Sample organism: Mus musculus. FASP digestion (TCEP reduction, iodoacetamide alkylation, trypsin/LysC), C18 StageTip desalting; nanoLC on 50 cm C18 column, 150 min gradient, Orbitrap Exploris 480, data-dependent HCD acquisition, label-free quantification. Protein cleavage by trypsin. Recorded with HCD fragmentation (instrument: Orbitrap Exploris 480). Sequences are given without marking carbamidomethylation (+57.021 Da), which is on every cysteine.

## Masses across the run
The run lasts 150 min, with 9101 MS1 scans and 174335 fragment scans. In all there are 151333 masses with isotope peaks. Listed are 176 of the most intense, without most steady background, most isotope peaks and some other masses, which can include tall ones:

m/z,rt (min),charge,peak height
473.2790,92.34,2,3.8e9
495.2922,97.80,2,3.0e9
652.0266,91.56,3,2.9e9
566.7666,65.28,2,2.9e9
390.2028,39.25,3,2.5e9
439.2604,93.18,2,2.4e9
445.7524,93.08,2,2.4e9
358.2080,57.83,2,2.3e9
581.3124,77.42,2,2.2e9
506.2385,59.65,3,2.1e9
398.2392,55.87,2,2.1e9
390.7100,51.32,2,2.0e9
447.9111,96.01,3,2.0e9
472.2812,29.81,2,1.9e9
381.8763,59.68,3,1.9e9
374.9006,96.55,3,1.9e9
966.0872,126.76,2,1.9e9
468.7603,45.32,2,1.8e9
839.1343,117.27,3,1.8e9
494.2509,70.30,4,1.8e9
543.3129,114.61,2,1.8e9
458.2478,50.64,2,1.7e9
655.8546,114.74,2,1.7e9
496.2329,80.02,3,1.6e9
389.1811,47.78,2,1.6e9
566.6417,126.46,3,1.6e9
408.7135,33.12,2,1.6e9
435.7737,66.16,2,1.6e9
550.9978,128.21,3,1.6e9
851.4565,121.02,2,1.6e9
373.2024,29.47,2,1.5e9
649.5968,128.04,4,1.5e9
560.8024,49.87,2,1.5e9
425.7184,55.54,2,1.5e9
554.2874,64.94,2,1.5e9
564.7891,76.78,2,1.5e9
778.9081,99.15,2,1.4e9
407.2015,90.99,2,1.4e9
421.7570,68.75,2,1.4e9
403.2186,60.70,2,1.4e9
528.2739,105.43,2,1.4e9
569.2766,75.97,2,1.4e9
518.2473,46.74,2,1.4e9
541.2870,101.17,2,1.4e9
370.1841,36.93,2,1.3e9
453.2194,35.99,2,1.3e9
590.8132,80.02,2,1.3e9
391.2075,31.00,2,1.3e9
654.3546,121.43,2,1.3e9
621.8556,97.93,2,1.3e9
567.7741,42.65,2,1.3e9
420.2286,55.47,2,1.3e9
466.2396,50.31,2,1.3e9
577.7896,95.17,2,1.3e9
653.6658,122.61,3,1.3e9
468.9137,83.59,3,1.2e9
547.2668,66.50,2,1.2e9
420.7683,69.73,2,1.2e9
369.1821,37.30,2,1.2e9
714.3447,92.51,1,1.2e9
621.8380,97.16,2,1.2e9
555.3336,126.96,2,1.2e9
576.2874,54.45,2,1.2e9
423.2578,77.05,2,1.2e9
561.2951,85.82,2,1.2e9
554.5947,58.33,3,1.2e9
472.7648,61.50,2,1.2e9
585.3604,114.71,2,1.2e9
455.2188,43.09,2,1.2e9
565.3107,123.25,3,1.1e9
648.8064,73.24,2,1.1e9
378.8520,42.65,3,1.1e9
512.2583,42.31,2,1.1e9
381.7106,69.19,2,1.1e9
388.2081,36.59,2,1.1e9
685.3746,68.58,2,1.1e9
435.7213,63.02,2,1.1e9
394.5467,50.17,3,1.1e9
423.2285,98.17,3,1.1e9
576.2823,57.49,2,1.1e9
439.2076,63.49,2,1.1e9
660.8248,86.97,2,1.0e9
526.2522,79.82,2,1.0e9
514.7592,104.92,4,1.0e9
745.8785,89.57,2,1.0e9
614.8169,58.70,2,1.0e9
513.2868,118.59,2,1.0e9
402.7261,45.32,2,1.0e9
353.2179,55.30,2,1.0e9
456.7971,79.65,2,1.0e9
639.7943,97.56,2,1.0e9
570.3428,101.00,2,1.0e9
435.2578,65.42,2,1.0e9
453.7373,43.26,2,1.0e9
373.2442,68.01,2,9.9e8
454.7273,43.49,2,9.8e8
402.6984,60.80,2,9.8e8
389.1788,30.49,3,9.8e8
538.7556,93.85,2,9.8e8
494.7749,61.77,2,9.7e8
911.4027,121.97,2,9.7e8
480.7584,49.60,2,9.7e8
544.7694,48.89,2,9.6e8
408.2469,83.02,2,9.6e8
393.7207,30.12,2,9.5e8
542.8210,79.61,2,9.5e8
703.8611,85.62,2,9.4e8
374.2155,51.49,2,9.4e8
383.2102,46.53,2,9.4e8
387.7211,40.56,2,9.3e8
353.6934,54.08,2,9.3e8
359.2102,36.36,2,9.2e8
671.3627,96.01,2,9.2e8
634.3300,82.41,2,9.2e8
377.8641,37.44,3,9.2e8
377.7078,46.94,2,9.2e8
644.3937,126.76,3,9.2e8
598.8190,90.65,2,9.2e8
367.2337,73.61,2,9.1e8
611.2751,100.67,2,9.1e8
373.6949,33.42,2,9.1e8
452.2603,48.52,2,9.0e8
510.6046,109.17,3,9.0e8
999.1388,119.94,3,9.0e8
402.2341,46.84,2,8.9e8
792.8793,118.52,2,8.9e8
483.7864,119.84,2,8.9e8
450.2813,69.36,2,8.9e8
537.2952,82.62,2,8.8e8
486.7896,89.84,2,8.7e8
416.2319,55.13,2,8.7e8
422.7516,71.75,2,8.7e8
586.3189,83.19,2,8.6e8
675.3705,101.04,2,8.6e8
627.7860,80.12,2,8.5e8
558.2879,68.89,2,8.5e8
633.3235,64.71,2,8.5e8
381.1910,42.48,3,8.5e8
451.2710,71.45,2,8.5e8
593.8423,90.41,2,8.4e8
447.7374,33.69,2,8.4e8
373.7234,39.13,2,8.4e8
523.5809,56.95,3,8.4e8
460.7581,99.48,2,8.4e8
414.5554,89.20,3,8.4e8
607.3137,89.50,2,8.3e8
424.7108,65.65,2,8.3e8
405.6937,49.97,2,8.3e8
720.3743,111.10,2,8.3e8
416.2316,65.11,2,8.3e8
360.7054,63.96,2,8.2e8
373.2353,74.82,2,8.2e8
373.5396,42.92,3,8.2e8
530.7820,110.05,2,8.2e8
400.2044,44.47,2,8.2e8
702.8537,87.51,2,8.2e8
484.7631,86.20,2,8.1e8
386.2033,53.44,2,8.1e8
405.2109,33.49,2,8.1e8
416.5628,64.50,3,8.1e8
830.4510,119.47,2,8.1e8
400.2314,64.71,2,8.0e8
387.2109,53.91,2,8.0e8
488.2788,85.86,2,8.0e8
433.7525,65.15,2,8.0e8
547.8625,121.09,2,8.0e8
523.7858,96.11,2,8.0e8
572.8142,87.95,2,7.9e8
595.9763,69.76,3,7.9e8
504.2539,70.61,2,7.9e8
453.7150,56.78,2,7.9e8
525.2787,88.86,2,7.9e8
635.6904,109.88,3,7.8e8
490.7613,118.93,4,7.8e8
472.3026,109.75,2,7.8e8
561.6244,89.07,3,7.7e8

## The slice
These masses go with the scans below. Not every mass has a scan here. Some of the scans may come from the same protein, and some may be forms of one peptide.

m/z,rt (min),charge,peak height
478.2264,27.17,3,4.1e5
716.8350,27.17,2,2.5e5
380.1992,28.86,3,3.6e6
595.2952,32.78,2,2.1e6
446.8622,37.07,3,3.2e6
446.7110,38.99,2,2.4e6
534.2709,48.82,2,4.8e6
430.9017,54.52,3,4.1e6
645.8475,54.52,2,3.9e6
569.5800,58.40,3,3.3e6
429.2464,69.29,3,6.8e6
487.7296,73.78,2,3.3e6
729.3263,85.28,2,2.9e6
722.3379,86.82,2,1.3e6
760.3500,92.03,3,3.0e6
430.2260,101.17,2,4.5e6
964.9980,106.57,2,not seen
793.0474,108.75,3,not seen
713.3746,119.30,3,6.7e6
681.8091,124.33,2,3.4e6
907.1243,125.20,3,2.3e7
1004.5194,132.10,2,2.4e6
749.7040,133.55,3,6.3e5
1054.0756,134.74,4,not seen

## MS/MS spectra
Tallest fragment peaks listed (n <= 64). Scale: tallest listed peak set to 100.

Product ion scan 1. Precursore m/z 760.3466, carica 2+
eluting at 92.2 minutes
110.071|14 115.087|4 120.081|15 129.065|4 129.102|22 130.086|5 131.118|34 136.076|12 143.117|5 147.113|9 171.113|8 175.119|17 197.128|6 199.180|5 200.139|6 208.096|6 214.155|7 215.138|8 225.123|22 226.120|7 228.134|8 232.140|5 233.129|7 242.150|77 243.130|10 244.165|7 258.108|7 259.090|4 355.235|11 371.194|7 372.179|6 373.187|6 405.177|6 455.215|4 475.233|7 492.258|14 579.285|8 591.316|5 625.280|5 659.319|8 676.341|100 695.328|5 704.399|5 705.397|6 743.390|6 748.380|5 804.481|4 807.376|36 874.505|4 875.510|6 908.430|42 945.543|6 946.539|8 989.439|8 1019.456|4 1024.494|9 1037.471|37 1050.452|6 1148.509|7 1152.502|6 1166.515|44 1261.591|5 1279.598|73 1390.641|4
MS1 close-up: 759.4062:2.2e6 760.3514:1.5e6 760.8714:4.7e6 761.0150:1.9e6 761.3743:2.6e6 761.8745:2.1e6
Fragment assignments: 175.12: y1 +R | 232.14: y2 +G | 1019.46: y9 | 1148.51: y10 +E | 1261.59: y11 +L | 1390.64: y12 +E | 259.09: b2 +EE | 372.18: b3 +L
Candidate: EELEAKEENSEGR [0.60]

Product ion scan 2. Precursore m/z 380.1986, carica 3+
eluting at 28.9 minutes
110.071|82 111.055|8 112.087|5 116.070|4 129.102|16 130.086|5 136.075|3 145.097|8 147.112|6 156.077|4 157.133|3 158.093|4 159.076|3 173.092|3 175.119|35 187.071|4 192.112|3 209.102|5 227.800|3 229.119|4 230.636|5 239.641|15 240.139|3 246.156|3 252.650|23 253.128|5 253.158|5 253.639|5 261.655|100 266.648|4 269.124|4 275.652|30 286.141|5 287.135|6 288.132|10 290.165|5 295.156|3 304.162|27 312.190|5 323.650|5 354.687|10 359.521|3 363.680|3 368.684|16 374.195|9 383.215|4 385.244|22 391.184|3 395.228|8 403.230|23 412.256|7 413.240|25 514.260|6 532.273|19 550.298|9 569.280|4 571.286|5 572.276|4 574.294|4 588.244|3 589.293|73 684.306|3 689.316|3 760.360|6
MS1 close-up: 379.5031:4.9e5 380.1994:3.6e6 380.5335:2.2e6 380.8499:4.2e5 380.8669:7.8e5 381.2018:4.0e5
Fragment assignments: 175.12: y1 +R | 304.16: y2 +E | 403.23: y3 +V | 532.27: y4 +E | 158.09: y1-NH3 | 287.14: y2-NH3 | 514.26: y4-H2O | 589.29: b5-H2O | 374.20: p-H2O+++ | 229.12: int. EV | 110.07: Imm-H | 112.09: Imm-R-NH3
Candidate: RAQHNEVER [0.90]

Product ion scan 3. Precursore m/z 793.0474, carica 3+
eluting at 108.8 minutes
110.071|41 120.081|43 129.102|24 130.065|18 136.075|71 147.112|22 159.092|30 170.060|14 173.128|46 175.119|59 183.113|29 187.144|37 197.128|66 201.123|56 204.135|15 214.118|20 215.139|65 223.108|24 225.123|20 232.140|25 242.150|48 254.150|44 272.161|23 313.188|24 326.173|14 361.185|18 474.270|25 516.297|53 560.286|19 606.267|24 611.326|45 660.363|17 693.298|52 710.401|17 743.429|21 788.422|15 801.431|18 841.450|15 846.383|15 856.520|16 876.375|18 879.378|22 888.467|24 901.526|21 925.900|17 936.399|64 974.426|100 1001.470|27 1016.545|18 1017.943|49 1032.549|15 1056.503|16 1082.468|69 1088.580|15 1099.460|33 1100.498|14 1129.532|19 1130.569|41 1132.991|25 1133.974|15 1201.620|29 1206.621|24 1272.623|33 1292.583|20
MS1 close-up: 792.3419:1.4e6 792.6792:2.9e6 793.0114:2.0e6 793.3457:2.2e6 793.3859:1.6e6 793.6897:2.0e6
Fragment assignments: 175.12: y1 +R | 232.14: y2 +G | 361.19: y3 +E | 474.27: y4 +L | 611.33: y5 +H | 710.40: y6 +V | 841.45: y7 +M | 1001.47: y8 +C | 1129.53: y9 +Q | 1292.58: y10 +Y | 876.38: y15++ | 201.12: b2 +IS | 272.16: b3 +A | 183.11: b2-H2O | 254.15: b3-H2O | 173.13: a2 | 313.19: int. ALQ | 110.07: Imm-H | 136.08: Imm-Y
Candidate: ISALQLSDAGEYQCMVHLEGR [0.99]

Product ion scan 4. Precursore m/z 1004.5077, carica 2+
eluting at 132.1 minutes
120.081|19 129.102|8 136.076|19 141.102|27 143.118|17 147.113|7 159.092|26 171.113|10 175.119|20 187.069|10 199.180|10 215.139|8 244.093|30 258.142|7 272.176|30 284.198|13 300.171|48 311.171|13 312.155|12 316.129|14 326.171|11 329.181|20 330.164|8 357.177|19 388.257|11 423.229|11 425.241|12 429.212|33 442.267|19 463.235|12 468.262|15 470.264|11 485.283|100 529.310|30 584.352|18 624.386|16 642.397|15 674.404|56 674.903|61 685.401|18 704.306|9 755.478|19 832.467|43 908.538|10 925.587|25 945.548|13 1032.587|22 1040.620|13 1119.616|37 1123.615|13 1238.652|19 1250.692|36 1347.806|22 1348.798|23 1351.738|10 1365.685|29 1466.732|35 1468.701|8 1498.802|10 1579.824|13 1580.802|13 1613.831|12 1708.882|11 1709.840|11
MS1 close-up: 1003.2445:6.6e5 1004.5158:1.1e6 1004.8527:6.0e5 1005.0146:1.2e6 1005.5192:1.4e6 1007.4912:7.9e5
Fragment assignments: 175.12: y1 +R | 485.28: y4 +PNV | 584.35: y5 +V | 685.40: y6 +T | 832.47: y7 +F | 945.55: y8 +I | 1032.59: y9 +S | 1119.62: y10 +S | 1365.69: y12 +DM | 1466.73: y13 +T | 1579.82: y14 +L | 300.17: b2 +LW | 429.21: b3 +E | 272.18: a2 | 215.14: int. LT | 311.17: int. VPN | 312.16: int. LTD-H2O | 316.13: int. WE | 330.16: int. LTD | 120.08: Imm-F | 159.09: Imm-W
Candidate: LWELTDMSSIFTVPNVR [0.90]

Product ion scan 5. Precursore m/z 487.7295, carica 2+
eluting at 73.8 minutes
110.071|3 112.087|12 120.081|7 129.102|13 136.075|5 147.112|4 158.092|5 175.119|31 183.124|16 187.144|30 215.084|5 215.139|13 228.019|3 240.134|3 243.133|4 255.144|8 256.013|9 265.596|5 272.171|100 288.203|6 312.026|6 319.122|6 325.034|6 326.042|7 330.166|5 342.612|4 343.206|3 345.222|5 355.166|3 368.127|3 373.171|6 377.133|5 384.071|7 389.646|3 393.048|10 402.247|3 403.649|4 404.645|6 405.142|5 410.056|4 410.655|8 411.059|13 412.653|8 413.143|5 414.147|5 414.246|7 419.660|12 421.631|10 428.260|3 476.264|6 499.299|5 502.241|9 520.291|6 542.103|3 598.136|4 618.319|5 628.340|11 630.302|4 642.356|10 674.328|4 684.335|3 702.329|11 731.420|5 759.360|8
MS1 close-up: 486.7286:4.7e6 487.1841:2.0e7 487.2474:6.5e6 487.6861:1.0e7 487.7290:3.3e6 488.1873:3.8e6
Fragment assignments: 175.12: y1 +R | 272.17: y2 +P | 499.30: y4 +LN | 628.34: y5 +E | 158.09: y1-NH3 | 255.14: y2-NH3 | 319.12: a2 | 112.09: Imm-R-NH3
Candidate: CWELNPR [0.95]

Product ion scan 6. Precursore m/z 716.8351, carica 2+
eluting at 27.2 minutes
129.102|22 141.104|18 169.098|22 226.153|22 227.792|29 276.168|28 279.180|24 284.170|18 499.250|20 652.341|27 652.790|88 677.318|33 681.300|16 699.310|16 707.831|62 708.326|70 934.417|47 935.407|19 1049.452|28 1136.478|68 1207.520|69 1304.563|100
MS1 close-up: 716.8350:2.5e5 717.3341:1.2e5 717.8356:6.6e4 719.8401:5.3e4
Fragment assignments: 276.17: y2 +TR | 677.32: y6 | 934.42: y8 +QE | 1049.45: y9 +D | 1136.48: y10 +S | 1207.52: y11 +A | 1304.56: y12 +P | 652.79: y12++ | 226.15: b2 +KP | 499.25: b5 +ASD | 279.18: b3-H2O | 707.83: p-H2O++ | 708.33: p-NH3++ | 169.10: int. PA
Candidate: KPASDQESGQETR [0.99]

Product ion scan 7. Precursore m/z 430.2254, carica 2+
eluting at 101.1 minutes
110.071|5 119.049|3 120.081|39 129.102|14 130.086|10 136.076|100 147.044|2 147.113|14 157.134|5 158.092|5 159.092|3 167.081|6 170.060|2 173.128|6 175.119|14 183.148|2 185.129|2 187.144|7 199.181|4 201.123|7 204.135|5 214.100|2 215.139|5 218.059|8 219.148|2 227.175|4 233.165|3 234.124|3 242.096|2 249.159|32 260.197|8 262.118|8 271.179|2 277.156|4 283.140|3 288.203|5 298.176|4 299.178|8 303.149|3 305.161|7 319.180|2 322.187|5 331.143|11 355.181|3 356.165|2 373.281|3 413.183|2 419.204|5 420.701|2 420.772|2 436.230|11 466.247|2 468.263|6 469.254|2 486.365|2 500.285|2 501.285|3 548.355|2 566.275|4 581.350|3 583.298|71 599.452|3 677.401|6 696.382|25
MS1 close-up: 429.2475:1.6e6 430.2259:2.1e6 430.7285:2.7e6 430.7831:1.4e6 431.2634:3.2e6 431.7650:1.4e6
Fragment assignments: 147.11: y1 +K | 583.30: y5 | 696.38: y6 +L | 277.16: b2 +YL | 129.10: y1-H2O | 130.09: y1-NH3 | 566.28: y5-NH3 | 249.16: a2 | 436.23: int. LHGQ | 110.07: Imm-H | 136.08: Imm-Y
Candidate: YLHGQNK [0.70]

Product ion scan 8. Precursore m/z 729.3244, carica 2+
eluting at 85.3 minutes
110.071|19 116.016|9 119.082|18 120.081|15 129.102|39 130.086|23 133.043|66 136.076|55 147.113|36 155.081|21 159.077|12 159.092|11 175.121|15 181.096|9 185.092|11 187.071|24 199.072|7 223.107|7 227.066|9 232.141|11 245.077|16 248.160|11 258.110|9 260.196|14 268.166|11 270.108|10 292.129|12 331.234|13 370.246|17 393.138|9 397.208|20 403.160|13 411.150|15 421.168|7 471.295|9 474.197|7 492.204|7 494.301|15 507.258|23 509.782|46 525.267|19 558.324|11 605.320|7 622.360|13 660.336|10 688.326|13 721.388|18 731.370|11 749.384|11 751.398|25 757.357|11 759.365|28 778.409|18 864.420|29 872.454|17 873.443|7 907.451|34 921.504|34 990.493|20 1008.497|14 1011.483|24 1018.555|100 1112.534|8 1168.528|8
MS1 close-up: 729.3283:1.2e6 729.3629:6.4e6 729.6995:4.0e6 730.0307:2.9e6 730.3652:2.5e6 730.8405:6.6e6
Fragment assignments: 147.11: y1 +K | 248.16: y2 +T | 507.26: y4 +CV | 749.38: y6 +EI | 864.42: y7 +D | 1011.48: y8 +F | 1112.53: y9 +T | 245.08: b2 +ED | 129.10: y1-H2O | 130.09: y1-NH3 | 731.37: y6-H2O | 227.07: b2-H2O | 120.08: Imm-F | 133.04: Imm-C(cam)
Candidate: EDTTFDEICVTK [0.99]

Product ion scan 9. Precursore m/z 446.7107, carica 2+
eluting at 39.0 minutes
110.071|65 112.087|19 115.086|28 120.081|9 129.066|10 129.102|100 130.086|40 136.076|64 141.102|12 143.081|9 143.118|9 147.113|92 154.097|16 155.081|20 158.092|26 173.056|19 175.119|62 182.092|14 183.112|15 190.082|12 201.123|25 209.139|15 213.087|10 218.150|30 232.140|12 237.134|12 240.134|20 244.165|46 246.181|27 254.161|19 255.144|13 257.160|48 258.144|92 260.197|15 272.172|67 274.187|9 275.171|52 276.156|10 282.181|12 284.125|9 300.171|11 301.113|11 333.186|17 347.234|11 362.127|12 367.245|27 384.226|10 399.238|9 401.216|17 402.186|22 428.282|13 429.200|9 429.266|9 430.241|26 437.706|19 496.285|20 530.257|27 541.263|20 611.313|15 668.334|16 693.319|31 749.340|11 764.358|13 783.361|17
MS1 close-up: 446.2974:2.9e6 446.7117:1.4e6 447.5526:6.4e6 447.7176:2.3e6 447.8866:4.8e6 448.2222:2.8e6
Fragment assignments: 175.12: y1 +R | 272.17: y2 +P | 401.22: y3 +E | 530.26: y4 +E | 693.32: y5 +Y | 764.36: y6 +A | 158.09: y1-NH3 | 254.16: y2-H2O | 255.14: y2-NH3 | 182.09: b2-H2O | 437.71: p-H2O++ | 112.09: Imm-R-NH3 | 136.08: Imm-Y
Candidate: QAYEEPR [0.99]

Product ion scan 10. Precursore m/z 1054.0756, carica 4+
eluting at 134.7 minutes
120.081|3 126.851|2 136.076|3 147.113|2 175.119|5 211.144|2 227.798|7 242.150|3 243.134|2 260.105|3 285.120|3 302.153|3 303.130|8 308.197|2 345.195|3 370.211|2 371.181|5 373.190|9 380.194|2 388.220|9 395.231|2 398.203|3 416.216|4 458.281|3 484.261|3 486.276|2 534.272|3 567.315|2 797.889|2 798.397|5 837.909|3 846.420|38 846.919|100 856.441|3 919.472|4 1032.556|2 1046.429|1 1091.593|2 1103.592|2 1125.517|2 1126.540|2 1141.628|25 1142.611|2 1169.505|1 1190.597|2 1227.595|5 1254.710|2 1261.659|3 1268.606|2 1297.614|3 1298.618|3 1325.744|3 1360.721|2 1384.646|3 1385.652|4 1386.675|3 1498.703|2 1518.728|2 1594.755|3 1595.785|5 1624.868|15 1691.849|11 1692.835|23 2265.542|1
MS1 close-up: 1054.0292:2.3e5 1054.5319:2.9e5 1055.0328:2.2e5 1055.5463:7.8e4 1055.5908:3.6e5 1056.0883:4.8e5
Fragment assignments: none
Candidate: no confident match

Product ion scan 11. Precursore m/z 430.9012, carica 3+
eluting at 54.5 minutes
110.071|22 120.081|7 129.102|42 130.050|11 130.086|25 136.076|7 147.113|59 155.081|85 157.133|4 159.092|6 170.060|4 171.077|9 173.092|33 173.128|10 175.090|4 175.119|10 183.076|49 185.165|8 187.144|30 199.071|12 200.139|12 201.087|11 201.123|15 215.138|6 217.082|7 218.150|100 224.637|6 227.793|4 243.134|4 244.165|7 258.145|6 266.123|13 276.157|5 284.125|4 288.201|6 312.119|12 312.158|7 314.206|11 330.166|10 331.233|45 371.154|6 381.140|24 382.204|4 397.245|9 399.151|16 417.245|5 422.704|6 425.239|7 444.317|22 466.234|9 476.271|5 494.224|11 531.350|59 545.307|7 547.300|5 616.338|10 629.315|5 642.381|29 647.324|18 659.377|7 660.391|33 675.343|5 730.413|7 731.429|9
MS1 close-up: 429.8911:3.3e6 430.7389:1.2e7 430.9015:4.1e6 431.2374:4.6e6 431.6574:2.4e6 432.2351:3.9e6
Fragment assignments: 175.12: y1 +R | 288.20: y2 +L | 417.25: y3 +E | 545.31: y4 +Q | 616.34: y5 +A | 266.12: b2 +HQ | 476.27: b4 +PL | 547.30: b5 +A | 110.07: Imm-H
Candidate: HQPLAQAQELR [0.90]
Apparently also in the isolation window: EAESLIAK, charge 2, m/z 430.74; its peaks: 147.11: y1 | 201.09: b2 | 218.15: y2 | 331.23: y3 | 444.32: y4 | 531.35: y5 | 660.39: y6 | 731.43: y7

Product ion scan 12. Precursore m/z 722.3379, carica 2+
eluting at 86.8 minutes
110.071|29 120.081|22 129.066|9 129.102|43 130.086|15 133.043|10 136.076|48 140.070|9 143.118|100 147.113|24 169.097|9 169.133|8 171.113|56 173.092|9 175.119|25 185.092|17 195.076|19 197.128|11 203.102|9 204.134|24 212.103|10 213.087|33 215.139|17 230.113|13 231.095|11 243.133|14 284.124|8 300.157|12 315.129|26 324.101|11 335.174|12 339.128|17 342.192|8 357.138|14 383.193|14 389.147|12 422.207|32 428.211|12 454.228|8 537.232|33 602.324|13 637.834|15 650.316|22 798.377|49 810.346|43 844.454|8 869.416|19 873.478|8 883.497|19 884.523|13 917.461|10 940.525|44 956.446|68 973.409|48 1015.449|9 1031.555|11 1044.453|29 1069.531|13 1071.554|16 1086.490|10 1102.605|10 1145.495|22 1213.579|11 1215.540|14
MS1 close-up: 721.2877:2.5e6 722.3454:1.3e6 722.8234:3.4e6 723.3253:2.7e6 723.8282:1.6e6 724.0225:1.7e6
Fragment assignments: 175.12: y1 +R | 798.38: y6 | 869.42: y7 +A | 956.45: y8 +S | 1069.53: y9 +I | 1213.58: y11 +GS | 231.10: b2 +ET | 213.09: b2-H2O | 357.14: b4-H2O | 203.10: a2 | 120.08: Imm-F | 136.08: Imm-Y
Candidate: ETGSISAPSEYFR [0.99]

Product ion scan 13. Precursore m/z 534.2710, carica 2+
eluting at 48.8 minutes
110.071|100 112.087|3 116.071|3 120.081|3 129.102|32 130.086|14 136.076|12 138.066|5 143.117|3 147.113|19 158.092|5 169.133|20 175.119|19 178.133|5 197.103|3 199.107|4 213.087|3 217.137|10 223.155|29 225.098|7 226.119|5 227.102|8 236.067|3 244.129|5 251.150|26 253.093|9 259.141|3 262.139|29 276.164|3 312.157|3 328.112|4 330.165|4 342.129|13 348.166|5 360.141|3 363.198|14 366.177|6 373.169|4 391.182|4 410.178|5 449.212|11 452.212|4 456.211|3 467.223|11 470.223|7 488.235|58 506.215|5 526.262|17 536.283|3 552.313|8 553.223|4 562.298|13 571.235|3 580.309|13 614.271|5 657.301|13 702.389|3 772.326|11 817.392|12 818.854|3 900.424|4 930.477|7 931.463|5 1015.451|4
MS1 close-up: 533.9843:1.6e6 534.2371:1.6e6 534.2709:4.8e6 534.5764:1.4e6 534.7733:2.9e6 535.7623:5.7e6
Fragment assignments: 147.11: y1 +K | 262.14: y2 +D | 391.18: y3 +E | 488.24: y4 +P | 817.39: y7 +DTI | 930.48: y8 +L | 251.15: b2 +HL | 366.18: b3 +D | 467.22: b4 +T | 580.31: b5 +I | 129.10: y1-H2O | 130.09: y1-NH3 | 244.13: y2-H2O | 373.17: y3-H2O | 470.22: y4-H2O | 348.17: b3-H2O | 449.21: b4-H2O | 562.30: b5-H2O | 452.21: b8-H2O++ | 223.16: a2 | 552.31: a5 | 199.11: int. PE-CO | 227.10: int. PE | 312.16: int. LDT-H2O | 330.17: int. LDT | 342.13: int. PED | 110.07: Imm-H
Candidate: HLDTIPEDK [0.99]
Apparently also in the isolation window: LMDHGQSHPDDKDMYSTR, charge 4, m/z 533.98; its peaks: 175.12: y1 | 276.16: y2 | 363.20: y3 | 526.26: y4 | 657.30: y5 | 772.33: y6 | 900.42: y7 | 1015.45: y8

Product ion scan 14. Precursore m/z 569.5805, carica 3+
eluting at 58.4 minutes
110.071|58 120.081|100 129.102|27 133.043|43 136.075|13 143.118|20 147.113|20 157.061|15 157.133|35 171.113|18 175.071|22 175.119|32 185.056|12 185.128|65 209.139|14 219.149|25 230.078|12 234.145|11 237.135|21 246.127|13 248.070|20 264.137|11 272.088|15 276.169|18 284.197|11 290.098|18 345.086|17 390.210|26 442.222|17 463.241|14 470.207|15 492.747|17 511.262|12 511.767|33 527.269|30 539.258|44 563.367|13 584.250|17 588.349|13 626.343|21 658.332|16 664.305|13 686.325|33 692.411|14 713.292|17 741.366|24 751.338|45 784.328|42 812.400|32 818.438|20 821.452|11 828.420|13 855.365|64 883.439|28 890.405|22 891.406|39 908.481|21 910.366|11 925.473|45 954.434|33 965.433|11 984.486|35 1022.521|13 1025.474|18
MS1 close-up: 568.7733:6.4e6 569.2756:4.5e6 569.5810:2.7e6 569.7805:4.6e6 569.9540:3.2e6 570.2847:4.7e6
Fragment assignments: 175.12: y1 +R | 390.21: y4 +SAG | 527.27: y5 +H | 264.14: y5++ | 626.34: y6 +V | 741.37: y7 +D | 812.40: y8 +A | 883.44: y9 +A | 442.22: y9++ | 984.49: y10 +T | 492.75: y10++ | 664.31: y13-NH3++ | 185.06: b2-H2O | 345.09: b3-H2O | 175.07: a2 | 110.07: Imm-H | 133.04: Imm-C(cam)
Candidate: DSCSCLTAADVHSAGR [0.99]
Apparently also in the isolation window: HVSSGAFPPSTNEHLK, charge 3, m/z 569.95; its peaks: 147.11: y1 | 237.14: b2 | 539.26: b6 | 686.33: b7 | 828.42: y7 | 925.47: y8 | 1022.52: y9

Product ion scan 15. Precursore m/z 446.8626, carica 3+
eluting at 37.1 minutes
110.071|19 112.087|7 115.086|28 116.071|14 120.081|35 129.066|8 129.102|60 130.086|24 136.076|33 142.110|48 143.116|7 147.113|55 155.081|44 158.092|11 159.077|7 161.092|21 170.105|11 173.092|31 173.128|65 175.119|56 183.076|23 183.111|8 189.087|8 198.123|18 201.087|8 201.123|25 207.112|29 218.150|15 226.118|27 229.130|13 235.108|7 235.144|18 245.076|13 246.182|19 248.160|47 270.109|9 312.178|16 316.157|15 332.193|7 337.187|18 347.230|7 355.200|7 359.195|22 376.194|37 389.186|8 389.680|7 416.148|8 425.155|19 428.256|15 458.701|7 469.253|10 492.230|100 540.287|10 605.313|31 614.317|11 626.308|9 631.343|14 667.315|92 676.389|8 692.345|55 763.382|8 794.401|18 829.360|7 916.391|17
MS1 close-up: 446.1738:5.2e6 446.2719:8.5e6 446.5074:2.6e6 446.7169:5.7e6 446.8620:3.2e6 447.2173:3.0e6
Fragment assignments: 147.11: y1 +K | 218.15: y2 +A | 332.19: y3 +N | 469.25: y4 +H | 540.29: y5 +A | 829.36: y7 +CE | 916.39: y8 +S | 458.70: y8++ | 189.09: b2 +TS | 129.10: y1-H2O | 130.09: y1-NH3 | 201.12: y2-NH3 | 161.09: a2 | 110.07: Imm-H | 120.08: Imm-F
Candidate: TSSFSCEAHNAK [0.99]

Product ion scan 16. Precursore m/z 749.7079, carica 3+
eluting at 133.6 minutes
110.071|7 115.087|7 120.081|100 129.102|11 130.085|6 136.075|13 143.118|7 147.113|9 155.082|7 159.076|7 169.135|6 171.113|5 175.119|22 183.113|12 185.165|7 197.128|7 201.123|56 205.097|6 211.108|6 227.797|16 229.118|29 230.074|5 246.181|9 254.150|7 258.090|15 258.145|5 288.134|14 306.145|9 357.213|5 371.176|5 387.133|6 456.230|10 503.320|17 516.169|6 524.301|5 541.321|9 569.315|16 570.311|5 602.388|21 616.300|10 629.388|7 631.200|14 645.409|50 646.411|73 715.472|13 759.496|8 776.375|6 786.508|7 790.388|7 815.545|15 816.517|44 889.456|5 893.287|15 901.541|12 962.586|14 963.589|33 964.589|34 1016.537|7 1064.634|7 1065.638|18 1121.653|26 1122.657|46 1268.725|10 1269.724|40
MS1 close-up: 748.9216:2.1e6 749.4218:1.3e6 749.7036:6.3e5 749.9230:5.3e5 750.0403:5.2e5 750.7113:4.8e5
Fragment assignments: 147.11: y1 +K | 246.18: y2 +V | 503.32: y5 +SAV | 602.39: y6 +V | 715.47: y7 +L | 786.51: y8 +A | 901.54: y9 +D | 155.08: b2 +GP | 254.15: b3 +V | 456.23: b5 +MA | 569.32: b6 +L | 129.10: y1-H2O | 130.09: y1-NH3 | 541.32: a6 | 258.15: int. VSA | 357.21: int. VSAV | 371.18: int. LPC | 387.13: int. PCE | 631.20: int. PCEED | 120.08: Imm-F
Candidate: GPVMALPCEEDFDALVSAVVK [0.99]

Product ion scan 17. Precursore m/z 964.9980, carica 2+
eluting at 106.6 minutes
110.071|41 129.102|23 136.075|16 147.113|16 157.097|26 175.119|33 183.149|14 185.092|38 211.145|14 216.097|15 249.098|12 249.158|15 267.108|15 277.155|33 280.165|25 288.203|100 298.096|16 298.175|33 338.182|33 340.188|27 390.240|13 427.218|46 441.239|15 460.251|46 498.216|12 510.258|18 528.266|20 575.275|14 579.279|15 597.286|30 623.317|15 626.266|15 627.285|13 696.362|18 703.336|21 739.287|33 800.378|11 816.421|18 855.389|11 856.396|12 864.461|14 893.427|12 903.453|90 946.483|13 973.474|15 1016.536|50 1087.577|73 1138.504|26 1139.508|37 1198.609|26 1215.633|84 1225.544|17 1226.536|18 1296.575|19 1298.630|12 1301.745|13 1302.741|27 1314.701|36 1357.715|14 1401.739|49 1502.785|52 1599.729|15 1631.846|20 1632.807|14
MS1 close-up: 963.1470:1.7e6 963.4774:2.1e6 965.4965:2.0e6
Fragment assignments: 175.12: y1 +R | 288.20: y2 +L | 460.25: y4 +GD | 575.28: y5 +D | 703.34: y6 +Q | 816.42: y7 +L | 903.45: y8 +S | 1016.54: y9 +I | 1087.58: y10 +A | 1215.63: y11 +Q | 1314.70: y12 +V | 1401.74: y13 +S | 1502.79: y14 +T | 185.09: b2 +SP | 298.18: b3 +L | 427.22: b4 +E | 528.27: b5 +T | 1198.61: y11-NH3 | 280.17: b3-H2O | 510.26: b5-H2O | 597.29: b6-H2O | 696.36: b7-H2O | 157.10: a2 | 183.15: int. PL-CO | 211.15: int. PL | 340.19: int. PLE
Candidate: SPLETSVQAISLQDGDLR [0.99]

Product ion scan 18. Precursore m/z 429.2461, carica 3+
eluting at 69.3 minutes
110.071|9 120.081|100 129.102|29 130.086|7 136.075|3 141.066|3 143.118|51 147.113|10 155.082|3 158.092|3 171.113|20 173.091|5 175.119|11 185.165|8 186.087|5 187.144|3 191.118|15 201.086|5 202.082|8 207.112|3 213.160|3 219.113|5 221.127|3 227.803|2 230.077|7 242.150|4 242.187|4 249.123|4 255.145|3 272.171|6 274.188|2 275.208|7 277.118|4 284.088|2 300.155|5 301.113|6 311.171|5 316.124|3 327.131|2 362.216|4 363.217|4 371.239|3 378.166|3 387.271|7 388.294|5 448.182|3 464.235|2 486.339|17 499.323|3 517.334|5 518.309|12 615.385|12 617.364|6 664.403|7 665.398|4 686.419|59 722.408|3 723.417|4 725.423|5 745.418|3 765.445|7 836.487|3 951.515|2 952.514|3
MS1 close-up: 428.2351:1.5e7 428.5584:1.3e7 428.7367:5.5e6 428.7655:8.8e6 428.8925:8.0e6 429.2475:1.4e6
Fragment assignments: none
Candidate: no confident match

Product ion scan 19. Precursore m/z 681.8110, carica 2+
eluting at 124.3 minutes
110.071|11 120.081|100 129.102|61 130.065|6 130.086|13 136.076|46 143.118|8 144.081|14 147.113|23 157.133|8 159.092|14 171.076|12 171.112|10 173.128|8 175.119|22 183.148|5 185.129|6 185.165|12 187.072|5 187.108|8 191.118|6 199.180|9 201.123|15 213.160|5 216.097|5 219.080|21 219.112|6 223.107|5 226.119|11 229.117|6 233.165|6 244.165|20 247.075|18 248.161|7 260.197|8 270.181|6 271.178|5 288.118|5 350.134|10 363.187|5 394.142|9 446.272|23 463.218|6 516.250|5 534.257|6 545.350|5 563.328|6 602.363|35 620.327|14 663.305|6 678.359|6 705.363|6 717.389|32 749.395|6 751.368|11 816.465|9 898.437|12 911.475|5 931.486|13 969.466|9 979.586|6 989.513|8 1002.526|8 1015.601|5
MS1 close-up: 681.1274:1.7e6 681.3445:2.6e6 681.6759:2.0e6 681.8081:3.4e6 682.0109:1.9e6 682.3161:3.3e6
Fragment assignments: 147.11: y1 +K | 248.16: y2 +T | 363.19: y3 +D | 620.33: y6 +GSL | 751.37: y7 +M | 898.44: y8 +F | 969.47: y9 +A | 247.08: b2 +DM | 394.14: b3 +F | 129.10: y1-H2O | 130.09: y1-NH3 | 219.08: a2 | 120.08: Imm-F
Candidate: DMFAFMGSLDTK [0.90]

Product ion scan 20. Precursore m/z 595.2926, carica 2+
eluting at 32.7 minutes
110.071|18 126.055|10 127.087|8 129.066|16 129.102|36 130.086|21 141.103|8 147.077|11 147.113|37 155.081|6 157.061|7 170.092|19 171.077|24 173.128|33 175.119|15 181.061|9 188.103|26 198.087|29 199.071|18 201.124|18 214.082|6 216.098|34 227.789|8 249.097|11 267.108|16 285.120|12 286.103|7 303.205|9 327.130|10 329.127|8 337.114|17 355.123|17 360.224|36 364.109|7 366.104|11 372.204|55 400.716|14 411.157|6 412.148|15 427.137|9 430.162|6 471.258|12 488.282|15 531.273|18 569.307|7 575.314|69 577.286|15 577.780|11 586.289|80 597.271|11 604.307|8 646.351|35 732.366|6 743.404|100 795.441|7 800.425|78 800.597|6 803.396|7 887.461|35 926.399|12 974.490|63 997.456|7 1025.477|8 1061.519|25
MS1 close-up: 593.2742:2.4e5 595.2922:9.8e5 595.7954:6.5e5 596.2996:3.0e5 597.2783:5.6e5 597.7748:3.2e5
Fragment assignments: 147.11: y1 +K | 303.21: y3 +GV | 360.22: y4 +G | 488.28: y5 +Q | 575.31: y6 +S | 646.35: y7 +A | 743.40: y8 +P | 372.20: y8++ | 800.43: y9 +G | 400.72: y9++ | 887.46: y10 +S | 974.49: y11 +S | 1061.52: y12 +S | 216.10: b2 +QS | 129.10: y1-H2O | 130.09: y1-NH3 | 471.26: y5-NH3 | 198.09: b2-H2O | 199.07: b2-NH3 | 285.12: b3-H2O | 286.10: b3-NH3 | 926.40: b11-H2O | 188.10: a2 | 586.29: p-H2O++ | 127.09: int. GP-CO | 155.08: int. GP
Candidate: QSSSGPASQGGVK [0.99]

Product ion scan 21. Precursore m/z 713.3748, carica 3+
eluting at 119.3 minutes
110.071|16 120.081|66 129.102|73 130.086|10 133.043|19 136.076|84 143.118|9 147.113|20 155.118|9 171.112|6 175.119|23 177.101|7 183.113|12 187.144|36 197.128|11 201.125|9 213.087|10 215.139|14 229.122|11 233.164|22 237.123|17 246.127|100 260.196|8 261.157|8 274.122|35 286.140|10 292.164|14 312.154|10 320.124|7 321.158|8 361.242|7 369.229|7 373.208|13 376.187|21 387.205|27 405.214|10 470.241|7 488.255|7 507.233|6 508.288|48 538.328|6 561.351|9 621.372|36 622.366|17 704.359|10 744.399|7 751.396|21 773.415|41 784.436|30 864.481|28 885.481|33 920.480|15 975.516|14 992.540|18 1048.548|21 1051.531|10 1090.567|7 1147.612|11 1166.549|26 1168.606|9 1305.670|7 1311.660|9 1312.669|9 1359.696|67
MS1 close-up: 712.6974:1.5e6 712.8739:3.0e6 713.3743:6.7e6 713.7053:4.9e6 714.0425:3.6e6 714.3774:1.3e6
Fragment assignments: 175.12: y1 +R | 508.29: y4 +GIY | 621.37: y5 +L | 784.44: y6 +Y | 885.48: y7 +T | 1048.55: y8 +Y | 1147.61: y9 +V | 1359.70: y11 +PD | 744.40: y12++ +K | 274.12: b2 +CL | 387.21: b3 +L | 488.26: b4 +T | 1090.57: b9 | 321.16: y2-NH3 | 470.24: b4-H2O | 133.04: a1 | 246.13: a2 | 143.12: int. LG-CO | 171.11: int. LG | 187.14: int. LT-CO | 197.13: int. LT-H2O | 213.09: int. PD | 215.14: int. LT | 292.16: int. YK | 312.15: int. PDV | 136.08: Imm-Y
Candidate: CLLTYKPDVYTYLGIYR [0.90]

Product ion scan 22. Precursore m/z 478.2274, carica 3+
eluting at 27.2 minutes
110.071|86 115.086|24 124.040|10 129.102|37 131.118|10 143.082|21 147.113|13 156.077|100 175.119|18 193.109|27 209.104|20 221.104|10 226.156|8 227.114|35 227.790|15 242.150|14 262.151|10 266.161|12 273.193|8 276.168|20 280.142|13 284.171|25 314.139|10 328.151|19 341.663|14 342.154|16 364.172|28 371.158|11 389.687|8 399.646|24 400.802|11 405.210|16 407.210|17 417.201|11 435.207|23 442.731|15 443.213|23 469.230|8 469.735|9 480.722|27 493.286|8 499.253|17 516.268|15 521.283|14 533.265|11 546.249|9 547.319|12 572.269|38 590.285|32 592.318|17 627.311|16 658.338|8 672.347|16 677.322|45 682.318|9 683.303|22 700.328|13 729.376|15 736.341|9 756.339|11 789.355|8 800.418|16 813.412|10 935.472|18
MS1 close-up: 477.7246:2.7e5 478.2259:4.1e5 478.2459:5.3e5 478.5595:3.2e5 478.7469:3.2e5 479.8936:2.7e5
The same neutral mass as scan 6, at another charge and at about the same time. Recurring here: that scan's b2, b5, y2 and y6.
Fragment assignments: 175.12: y1 +R | 276.17: y2 +T | 405.21: y3 +E | 533.27: y4 +Q | 590.29: y5 +G | 677.32: y6 +S | 226.16: b2 +KP | 499.25: b5 +ASD | 627.31: b6 +Q
Candidate: KPASDQESGQETR [0.99]

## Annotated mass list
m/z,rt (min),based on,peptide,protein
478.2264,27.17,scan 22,KPASDQESGQETR,Ighmbp2
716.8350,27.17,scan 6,KPASDQESGQETR,Ighmbp2
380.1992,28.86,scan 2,RAQHNEVER,Usf1 (or a close relative)
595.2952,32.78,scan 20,QSSSGPASQGGVK,Nelfe
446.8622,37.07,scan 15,TSSFSCEAHNAK,Axl
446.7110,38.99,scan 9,QAYEEPR,Slc19a1
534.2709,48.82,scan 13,HLDTIPEDK,Cdk14
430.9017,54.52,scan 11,HQPLAQAQELR,Slc19a1
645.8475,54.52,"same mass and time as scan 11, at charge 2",HQPLAQAQELR,Slc19a1
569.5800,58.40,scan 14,DSCSCLTAADVHSAGR,Axl
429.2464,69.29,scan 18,unknown,-
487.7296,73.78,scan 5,CWELNPR,Axl
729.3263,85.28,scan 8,EDTTFDEICVTK,Cdk14
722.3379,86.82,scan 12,ETGSISAPSEYFR,Scml2
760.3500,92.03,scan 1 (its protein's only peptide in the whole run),EELEAKEENSEGR (uncertain),"Arhgap30, if the peptide is right (rests on one peptide)"
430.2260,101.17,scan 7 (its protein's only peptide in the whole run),YLHGQNK (uncertain),"Ahr, if the peptide is right (rests on one peptide)"
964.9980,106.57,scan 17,SPLETSVQAISLQDGDLR,Slc19a1
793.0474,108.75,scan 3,ISALQLSDAGEYQCMVHLEGR,Axl
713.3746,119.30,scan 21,CLLTYKPDVYTYLGIYR,Bles03
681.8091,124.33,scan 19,DMFAFMGSLDTK,Babam1
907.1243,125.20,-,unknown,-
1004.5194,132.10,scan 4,LWELTDMSSIFTVPNVR,Cdk14
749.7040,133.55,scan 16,GPVMALPCEEDFDALVSAVVK,Ighmbp2
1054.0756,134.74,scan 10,unknown,-

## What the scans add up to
- Scans 3, 5, 14 and 15: 4 peptides of Tyrosine-protein kinase receptor UFO (Axl, Q00993). These scans cover residues 98-118, 194-205, 779-785 and 844-859 of its 888 residues.
- Scans 4, 8 and 13: 3 peptides of Cyclin-dependent kinase 14 (Cdk14, O35495). These scans cover residues 35-46, 61-69 and 426-442 of its 469 residues.
- Scans 6, 16 and 22: 2 peptides of DNA-binding protein SMUBP-2 (Ighmbp2, P40694). These scans cover residues 673-685 and 870-890 of its 993 residues.
- Scans 9, 11 and 17: 3 peptides of Reduced folate transporter (Slc19a1, P41438). These scans cover residues 11-17 and 456-484 of its 512 residues.